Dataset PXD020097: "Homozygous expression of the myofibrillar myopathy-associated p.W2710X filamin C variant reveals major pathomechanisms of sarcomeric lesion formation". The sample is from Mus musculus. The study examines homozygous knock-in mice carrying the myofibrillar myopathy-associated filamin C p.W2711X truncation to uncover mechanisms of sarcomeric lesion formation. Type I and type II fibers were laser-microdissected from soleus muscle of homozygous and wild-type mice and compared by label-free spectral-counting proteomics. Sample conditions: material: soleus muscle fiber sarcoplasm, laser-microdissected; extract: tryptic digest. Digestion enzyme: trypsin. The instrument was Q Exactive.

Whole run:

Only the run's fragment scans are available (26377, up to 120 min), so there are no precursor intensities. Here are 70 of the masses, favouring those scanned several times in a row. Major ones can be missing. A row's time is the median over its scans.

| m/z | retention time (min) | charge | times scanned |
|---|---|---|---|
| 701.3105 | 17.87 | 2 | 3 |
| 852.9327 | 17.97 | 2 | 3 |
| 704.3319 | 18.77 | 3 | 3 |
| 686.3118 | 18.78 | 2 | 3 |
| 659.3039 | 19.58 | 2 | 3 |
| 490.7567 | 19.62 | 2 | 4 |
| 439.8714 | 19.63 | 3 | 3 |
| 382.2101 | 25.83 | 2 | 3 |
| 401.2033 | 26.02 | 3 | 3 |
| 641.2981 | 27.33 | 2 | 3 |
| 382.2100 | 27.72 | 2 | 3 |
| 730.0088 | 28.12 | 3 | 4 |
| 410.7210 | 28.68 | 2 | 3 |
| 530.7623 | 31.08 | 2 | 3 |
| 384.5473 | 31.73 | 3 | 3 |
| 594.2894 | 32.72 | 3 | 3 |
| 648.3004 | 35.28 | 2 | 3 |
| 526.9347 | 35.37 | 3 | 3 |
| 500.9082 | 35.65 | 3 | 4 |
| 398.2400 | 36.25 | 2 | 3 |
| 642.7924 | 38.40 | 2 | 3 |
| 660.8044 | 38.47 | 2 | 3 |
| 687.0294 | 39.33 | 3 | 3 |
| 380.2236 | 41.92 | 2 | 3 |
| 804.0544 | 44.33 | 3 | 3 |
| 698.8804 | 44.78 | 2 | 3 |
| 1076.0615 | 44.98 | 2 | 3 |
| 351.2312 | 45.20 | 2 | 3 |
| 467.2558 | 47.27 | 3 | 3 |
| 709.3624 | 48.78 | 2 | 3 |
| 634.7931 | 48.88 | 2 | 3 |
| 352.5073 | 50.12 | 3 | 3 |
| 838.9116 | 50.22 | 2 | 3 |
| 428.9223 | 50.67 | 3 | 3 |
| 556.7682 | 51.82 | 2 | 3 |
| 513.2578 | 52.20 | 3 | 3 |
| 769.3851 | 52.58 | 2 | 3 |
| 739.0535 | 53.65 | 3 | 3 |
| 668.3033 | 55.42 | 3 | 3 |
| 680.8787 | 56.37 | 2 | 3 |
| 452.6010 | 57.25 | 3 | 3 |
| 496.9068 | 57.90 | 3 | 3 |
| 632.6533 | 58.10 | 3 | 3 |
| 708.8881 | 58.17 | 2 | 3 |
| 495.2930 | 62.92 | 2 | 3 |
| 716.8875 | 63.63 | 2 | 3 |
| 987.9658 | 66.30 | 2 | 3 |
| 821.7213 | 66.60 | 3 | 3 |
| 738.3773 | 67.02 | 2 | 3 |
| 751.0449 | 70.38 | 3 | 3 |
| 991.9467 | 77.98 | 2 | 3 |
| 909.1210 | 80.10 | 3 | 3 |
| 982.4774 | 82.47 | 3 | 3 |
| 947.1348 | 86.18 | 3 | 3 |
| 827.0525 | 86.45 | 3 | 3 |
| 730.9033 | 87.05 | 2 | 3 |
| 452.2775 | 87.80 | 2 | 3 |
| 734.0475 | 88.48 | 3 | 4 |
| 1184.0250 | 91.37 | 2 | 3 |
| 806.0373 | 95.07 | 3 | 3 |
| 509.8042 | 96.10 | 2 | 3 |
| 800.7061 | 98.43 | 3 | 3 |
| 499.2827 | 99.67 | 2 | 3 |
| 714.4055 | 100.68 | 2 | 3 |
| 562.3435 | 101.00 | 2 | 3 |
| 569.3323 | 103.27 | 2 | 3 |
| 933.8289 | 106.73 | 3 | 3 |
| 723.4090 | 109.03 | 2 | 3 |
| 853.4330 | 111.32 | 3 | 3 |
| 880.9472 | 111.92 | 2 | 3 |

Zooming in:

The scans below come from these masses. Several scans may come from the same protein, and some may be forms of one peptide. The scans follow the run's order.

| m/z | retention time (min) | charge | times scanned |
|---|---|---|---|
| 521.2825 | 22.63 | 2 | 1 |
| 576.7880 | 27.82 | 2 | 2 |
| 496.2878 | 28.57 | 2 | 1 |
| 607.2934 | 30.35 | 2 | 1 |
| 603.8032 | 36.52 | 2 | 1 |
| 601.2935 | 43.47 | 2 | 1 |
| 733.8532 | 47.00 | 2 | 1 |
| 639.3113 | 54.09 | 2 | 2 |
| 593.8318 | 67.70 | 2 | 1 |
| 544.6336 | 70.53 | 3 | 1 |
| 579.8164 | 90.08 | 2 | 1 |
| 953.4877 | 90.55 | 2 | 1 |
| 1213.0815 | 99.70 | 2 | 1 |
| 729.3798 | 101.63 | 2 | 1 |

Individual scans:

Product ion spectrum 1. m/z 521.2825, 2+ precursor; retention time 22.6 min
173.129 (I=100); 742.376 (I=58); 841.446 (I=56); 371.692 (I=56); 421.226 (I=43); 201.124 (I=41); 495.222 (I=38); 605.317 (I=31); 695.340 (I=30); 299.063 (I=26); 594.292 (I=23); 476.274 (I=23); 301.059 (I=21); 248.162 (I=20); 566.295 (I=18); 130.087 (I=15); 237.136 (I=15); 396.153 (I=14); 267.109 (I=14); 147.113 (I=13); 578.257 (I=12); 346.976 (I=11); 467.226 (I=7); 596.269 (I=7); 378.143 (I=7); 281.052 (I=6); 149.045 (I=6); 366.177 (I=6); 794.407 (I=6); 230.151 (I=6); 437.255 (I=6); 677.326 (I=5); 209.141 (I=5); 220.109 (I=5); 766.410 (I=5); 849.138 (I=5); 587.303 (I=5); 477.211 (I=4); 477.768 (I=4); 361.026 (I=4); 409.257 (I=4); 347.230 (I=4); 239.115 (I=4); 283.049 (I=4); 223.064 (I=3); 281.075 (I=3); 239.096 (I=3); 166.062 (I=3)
Best match: SIVHEEVTK
Confidence: 0.99
From: Titin (Ttn, A2ASS6)
Peak assignments: 147.113: y1; 248.162: y2; 347.230: y3; 476.274: y4; 605.317: y5; 742.376: y6; 371.692: y6++; 841.446: y7; 421.226: y7++; 477.768: y8++; 201.124: b2; 437.255: b4; 566.295: b5; 695.340: b6; 794.407: b7; 130.087: y1-NH3; 230.151: y2-H2O; 587.303: y5-H2O; 677.326: b6-H2O; 173.129: a2; 409.257: a4; 766.410: a7; 209.141: internal VH-CO; 237.136: internal VH; 239.115: internal HE-CO; 267.109: internal HE; 366.177: internal VHE; 378.143: internal HEE-H2O; 396.153: internal HEE; 495.222: internal VHEE

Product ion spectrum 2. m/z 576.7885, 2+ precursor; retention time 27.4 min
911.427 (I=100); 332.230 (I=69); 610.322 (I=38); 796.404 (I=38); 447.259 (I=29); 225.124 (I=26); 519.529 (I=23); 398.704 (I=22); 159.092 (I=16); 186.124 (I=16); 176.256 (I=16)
Best match: IQDWYDK[Carbamidomethyl]K
Confidence: 0.65
Competing matches: IQDWYDKK[Carbamidomethyl], probability 0.10; something else, probability 0.25
Localization is not certain.
From: Keratin, type I cytoskeletal 9 (KRT9, P35527, Homo sapiens) (or a close relative), a common contaminant, if the peptide is right
Peak assignments under the best match: 332.230: y2; 447.259: y3; 610.322: y4; 796.404: y5; 398.704: y5++; 911.427: y6; 225.124: b2-NH3; 159.092: immonium W

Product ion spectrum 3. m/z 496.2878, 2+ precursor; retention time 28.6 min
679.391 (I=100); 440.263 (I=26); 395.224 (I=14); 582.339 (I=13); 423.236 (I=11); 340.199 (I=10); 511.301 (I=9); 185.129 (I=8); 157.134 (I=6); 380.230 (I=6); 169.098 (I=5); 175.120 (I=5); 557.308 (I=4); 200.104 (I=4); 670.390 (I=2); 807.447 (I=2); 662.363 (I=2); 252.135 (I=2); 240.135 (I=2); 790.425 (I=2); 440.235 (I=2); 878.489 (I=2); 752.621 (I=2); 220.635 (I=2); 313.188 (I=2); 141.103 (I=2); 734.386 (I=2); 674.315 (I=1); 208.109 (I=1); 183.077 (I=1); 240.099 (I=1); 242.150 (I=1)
Best match: IAQPAAPPAR
Confidence: 0.99
From: Synaptopodin-2 (Synpo2, Q91YE8)
Peak assignments: 175.120: y1; 440.263: y4; 511.301: y5; 582.339: y6; 679.391: y7; 340.199: y7++; 807.447: y8; 878.489: y9; 185.129: b2; 313.188: b3; 423.236: y4-NH3; 662.363: y7-NH3; 790.425: y8-NH3; 157.134: a2; 141.103: internal PA-CO; 169.098: internal PA; 200.104: internal AQ; 240.135: internal PAA

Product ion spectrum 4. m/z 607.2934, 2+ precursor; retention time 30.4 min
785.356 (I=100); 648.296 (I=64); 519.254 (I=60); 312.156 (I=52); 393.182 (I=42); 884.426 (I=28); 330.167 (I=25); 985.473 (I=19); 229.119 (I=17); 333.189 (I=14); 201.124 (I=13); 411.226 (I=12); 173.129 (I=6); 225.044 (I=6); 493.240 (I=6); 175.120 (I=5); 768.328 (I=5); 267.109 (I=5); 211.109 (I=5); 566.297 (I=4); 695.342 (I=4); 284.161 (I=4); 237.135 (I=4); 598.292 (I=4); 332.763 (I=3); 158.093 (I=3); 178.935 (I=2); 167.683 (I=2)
Best match: [Formyl]-SITVHEGESAR
Confidence: 0.85
Competing matches: something else, probability 0.15
From: Titin (Ttn, A2ASS6)
Peak assignments: 175.120: y1; 333.189: y3; 519.254: y5; 648.296: y6; 785.356: y7; 393.182: y7++; 884.426: y8; 985.473: y9; 493.240: y9++; 229.119: b2; 330.167: b3; 566.297: b5; 695.342: b6; 158.093: y1-NH3; 768.328: y7-NH3; 211.109: b2-H2O; 312.156: b3-H2O; 411.226: b4-H2O; 201.124: a2; 598.292: parent-H2O++; 237.135: internal VH; 267.109: internal HE

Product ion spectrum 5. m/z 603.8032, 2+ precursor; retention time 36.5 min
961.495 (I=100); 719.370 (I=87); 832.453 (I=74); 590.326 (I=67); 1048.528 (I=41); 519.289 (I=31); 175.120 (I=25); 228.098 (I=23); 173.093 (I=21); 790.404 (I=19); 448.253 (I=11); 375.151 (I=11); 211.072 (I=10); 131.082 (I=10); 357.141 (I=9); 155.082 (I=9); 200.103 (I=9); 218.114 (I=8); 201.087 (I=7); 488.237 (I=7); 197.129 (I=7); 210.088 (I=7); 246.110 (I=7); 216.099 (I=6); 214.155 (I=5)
Best match: [Carbamidomethyl]-TSELEAASSVR
Confidence: 0.85
Competing matches: something else, probability 0.15
From: Titin (Ttn, A2ASS6)
Peak assignments: 175.120: y1; 448.253: y4; 519.289: y5; 590.326: y6; 719.370: y7; 832.453: y8; 961.495: y9; 1048.528: y10; 246.110: b2; 375.151: b3; 488.237: b4; 228.098: b2-H2O; 357.141: b3-H2O; 131.082: a1; 218.114: a2; 173.093: internal EA-CO; 201.087: internal EA

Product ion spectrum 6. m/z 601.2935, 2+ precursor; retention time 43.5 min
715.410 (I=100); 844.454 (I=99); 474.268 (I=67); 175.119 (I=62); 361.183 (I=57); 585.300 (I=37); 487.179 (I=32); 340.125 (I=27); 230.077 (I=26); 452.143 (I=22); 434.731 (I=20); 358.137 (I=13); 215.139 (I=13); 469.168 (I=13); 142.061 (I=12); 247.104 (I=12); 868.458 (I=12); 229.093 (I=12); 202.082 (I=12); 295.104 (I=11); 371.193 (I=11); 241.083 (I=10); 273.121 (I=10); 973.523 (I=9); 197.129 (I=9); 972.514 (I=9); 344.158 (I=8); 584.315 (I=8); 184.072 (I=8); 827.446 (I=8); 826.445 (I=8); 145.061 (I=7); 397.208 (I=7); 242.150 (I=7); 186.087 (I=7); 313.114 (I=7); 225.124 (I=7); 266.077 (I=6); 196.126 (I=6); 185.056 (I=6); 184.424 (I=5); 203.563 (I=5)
Best match: no reliable match

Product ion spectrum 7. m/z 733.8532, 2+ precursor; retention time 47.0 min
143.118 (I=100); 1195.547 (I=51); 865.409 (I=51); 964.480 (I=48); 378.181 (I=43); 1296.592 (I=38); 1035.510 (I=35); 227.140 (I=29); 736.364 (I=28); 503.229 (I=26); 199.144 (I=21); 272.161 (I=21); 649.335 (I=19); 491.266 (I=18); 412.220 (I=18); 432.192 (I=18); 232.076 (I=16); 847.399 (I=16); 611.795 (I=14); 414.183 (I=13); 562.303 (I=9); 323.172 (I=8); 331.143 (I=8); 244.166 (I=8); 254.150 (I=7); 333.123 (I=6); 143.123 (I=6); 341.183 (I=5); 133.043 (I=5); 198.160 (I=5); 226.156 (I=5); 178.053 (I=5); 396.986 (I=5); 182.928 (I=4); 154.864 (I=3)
Best match: [Carbamidomethyl]-LTC[Carbamidomethyl]AVESSALC[Carbamidomethyl]AK
Confidence: 0.85
Competing matches: something else, probability 0.15
From: Titin (Ttn, A2ASS6)
Peak assignments: 378.181: y3; 491.266: y4; 562.303: y5; 649.335: y6; 736.364: y7; 865.409: y8; 964.480: y9; 1035.510: y10; 1195.547: y11; 1296.592: y12; 272.161: b2; 432.192: b3; 503.229: b4; 847.399: y8-H2O; 254.150: b2-H2O; 414.183: b3-H2O; 143.118: a1; 244.166: a2; 232.076: internal C[Carbamidomethyl]A; 331.143: internal C[Carbamidomethyl]AV; 333.123: internal TC[Carbamidomethyl]A; 133.043: immonium C(cam)

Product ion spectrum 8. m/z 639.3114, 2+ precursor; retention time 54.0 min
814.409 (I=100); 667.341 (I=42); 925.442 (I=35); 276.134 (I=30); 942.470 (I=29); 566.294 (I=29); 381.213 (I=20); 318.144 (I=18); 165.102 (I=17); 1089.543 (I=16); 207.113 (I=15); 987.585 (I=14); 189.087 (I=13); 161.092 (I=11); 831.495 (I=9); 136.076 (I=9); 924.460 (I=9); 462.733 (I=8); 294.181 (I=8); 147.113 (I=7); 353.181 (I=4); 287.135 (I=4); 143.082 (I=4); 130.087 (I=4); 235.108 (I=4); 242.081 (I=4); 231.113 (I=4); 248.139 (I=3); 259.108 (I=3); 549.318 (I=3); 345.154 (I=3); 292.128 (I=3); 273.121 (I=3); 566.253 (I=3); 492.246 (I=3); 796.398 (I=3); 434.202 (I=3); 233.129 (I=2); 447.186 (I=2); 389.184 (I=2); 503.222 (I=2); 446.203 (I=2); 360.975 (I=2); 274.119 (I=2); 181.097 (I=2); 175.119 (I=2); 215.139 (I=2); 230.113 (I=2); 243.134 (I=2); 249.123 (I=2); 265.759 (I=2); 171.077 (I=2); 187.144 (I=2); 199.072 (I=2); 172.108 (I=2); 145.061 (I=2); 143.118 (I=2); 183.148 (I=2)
Best match: TSFQFTGQSFK
Confidence: 0.99
From: Titin (Ttn, A2ASS6)
Peak assignments: 147.113: y1; 294.181: y2; 381.213: y3; 566.294: y5; 667.341: y6; 814.409: y7; 942.470: y8; 1089.543: y9; 189.087: b2; 130.087: y1-NH3; 492.246: y4-NH3; 796.398: y7-H2O; 924.460: y8-H2O; 925.442: y8-NH3; 462.733: y8-H2O++; 171.077: b2-H2O; 318.144: b3-H2O; 446.203: b4-H2O; 447.186: b4-NH3; 161.092: a2; 207.113: internal SF-CO; 231.113: internal FT-H2O; 235.108: internal SF; 248.139: internal FQ-CO; 249.123: internal FT; 273.121: internal GQS; 276.134: internal FQ; 287.135: internal TGQ; 434.202: internal QFTG

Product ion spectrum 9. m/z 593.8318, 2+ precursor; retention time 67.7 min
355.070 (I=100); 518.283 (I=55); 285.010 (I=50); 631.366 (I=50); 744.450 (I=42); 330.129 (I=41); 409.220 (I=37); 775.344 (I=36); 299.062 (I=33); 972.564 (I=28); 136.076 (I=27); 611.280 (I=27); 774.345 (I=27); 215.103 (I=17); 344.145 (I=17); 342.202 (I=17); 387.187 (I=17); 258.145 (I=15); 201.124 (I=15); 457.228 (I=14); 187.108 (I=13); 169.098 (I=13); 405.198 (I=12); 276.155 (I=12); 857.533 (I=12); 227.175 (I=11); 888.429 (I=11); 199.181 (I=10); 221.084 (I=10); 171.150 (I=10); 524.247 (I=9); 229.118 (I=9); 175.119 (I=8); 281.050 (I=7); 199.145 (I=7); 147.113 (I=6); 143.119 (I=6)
Best match: VDDLLIIEEK
Confidence: 0.99
From: Cytoplasmic dynein 1 heavy chain 1 (Dync1h1, Q9JHU4)
Peak assignments: 147.113: y1; 276.155: y2; 405.198: y3; 518.283: y4; 631.366: y5; 744.450: y6; 857.533: y7; 972.564: y8; 215.103: b2; 330.129: b3; 258.145: y2-H2O; 387.187: y3-H2O; 187.108: a2; 342.202: internal DLL; 344.145: internal DDL; 457.228: internal DDLL

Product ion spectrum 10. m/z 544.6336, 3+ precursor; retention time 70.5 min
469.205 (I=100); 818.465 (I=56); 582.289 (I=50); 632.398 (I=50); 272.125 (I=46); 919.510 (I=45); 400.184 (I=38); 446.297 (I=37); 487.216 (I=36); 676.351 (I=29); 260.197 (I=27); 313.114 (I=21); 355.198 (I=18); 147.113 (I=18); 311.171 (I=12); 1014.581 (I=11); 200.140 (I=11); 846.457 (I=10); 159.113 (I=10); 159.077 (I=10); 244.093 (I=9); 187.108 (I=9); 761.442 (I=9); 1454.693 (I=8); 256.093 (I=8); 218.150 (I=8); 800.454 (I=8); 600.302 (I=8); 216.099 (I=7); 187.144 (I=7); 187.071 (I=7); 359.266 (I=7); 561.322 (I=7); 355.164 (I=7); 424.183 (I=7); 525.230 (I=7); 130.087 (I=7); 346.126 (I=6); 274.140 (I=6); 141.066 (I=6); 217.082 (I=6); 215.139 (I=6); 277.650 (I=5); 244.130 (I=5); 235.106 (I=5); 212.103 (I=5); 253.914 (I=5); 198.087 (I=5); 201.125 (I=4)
Best match: [Carbamidomethyl]-VDQSILTGESVSVIK
Confidence: 0.75
Competing matches: something else, probability 0.25
From: Sarcoplasmic/endoplasmic reticulum calcium ATPase 1 (Atp2a1, Q8R429) (or a close relative), if the peptide is right
Peak assignments: 147.113: y1; 260.197: y2; 359.266: y3; 446.297: y4; 632.398: y6; 761.442: y7; 818.465: y8; 919.510: y9; 272.125: b2; 400.184: b3; 487.216: b4; 600.302: b5; 130.087: y1-NH3; 215.139: y4-NH3++; 800.454: y8-H2O; 1014.581: y10-H2O; 469.205: b4-H2O; 582.289: b5-H2O; 244.130: a2; 141.066: internal TG-H2O; 159.077: internal TG; 159.113: internal SV-CO; 187.071: internal GE; 187.108: internal SV; 198.087: internal QS-H2O; 201.125: internal SI; 216.099: internal QS; 217.082: internal ES; 244.093: internal DQ; 274.140: internal SVS

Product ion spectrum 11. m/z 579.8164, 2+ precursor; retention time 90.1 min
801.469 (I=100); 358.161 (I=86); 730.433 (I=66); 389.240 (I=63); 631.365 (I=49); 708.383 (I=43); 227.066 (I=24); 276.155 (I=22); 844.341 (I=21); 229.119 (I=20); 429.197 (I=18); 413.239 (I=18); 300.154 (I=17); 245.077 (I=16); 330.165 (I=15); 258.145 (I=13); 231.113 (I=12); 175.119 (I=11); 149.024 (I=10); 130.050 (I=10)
Best match: [Acetyl]-SVEAWQIKR
Confidence: 0.99
From: Uncharacterized protein (BC031361, Q3TEN3)
Peak assignments: 175.119: y1; 730.433: y5; 801.469: y6; 130.050: b1; 229.119: b2; 358.161: b3; 429.197: b4; 330.165: a3; 300.154: internal VEA

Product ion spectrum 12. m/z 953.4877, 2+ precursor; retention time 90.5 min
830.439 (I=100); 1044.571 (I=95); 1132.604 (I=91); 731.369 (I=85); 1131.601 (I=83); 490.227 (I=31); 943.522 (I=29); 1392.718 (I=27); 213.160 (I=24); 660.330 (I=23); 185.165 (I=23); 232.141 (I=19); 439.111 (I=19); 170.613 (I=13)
Best match: VLADDNFSTIVAAVEEGR
Confidence: 0.90
From: Sarcoplasmic/endoplasmic reticulum calcium ATPase 1 (Atp2a1, Q8R429) (or a close relative)
Peak assignments: 232.141: y2; 490.227: y4; 660.330: y6; 731.369: y7; 830.439: y8; 943.522: y9; 1044.571: y10; 1131.601: y11; 1392.718: y13; 213.160: b2; 185.165: a2; 1132.604: y11 isotope

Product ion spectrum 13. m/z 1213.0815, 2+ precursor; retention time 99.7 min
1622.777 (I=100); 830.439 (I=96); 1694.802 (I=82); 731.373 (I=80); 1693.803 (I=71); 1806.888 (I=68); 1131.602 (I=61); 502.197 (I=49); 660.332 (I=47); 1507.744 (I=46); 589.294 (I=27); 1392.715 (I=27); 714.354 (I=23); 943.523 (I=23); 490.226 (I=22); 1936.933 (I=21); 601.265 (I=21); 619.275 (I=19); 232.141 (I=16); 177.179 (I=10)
Against scan 12, this peptide measures about 519.19 Da heavier. The peaks in common include scan 12's y2, y4, y6, y7, y8, y9, y11 and y13.
Best match: TASEMVLADDNFSTIVAAVEEGR
Confidence: 0.99
From: Sarcoplasmic/endoplasmic reticulum calcium ATPase 1 (Atp2a1, Q8R429) (or a close relative)
Peak assignments: 232.141: y2; 490.226: y4; 589.294: y5; 660.332: y6; 731.373: y7; 830.439: y8; 943.523: y9; 1131.602: y11; 1392.715: y13; 1507.744: y14; 1622.777: y15; 1693.803: y16; 1806.888: y17; 619.275: b6; 1694.802: b16; 502.197: b5-H2O; 601.265: b6-H2O; 714.354: b7-H2O

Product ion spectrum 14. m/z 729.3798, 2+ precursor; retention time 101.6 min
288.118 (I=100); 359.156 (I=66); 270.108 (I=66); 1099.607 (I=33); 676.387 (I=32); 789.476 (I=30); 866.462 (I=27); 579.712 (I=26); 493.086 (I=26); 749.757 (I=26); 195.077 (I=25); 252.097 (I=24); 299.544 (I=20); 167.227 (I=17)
Best match: [Acetyl]-STGAFYISSLLEK
Confidence: 0.90
From: Cullin-associated NEDD8-dissociated protein 2 (Cand2, Q6ZQ73)
Peak assignments: 676.387: y6; 789.476: y7; 1099.607: y9; 288.118: b3; 359.156: b4; 270.108: b3-H2O

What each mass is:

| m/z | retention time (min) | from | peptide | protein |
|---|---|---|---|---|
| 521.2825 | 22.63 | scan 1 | SIVHEEVTK | Ttn |
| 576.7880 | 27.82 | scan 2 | IQDWYDK[Carbamidomethyl]K (uncertain) | KRT9 of Homo sapiens (or a close relative), a contaminant, if the peptide is right |
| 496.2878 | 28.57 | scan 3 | IAQPAAPPAR | Synpo2 |
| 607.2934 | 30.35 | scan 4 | [Formyl]-SITVHEGESAR | Ttn |
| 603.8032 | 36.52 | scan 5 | [Carbamidomethyl]-TSELEAASSVR | Ttn |
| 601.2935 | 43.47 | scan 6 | unknown | - |
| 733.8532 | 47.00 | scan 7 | [Carbamidomethyl]-LTC[Carbamidomethyl]AVESSALC[Carbamidomethyl]AK | Ttn |
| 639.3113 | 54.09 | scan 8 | TSFQFTGQSFK | Ttn |
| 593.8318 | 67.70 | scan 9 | VDDLLIIEEK | Dync1h1 |
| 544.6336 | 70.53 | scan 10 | [Carbamidomethyl]-VDQSILTGESVSVIK (uncertain) | Atp2a1 (or a close relative), if the peptide is right |
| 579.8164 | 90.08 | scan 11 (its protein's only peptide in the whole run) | [Acetyl]-SVEAWQIKR | Uncharacterized protein (Q3TEN3) (rests on one peptide) |
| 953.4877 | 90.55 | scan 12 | VLADDNFSTIVAAVEEGR | Atp2a1 (or a close relative) |
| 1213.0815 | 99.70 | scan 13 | TASEMVLADDNFSTIVAAVEEGR | Atp2a1 (or a close relative) |
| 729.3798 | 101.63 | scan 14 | [Acetyl]-STGAFYISSLLEK | Cand2 |

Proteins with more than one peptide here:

- Scans 1, 4, 5, 7 and 8: 5 peptides of Titin (Ttn, A2ASS6). These scans cover residues 34291-34301, 34358-34368, 34524-34536, 34591-34601 and 34808-34816 of its 35213 residues.
- Scans 12 and 13: 2 peptides of Sarcoplasmic/endoplasmic reticulum calcium ATPase 1 (Atp2a1, Q8R429). These scans cover residues 729-751 of its 994 residues. Each could also come from a close relative. Scan 10 may belong here too.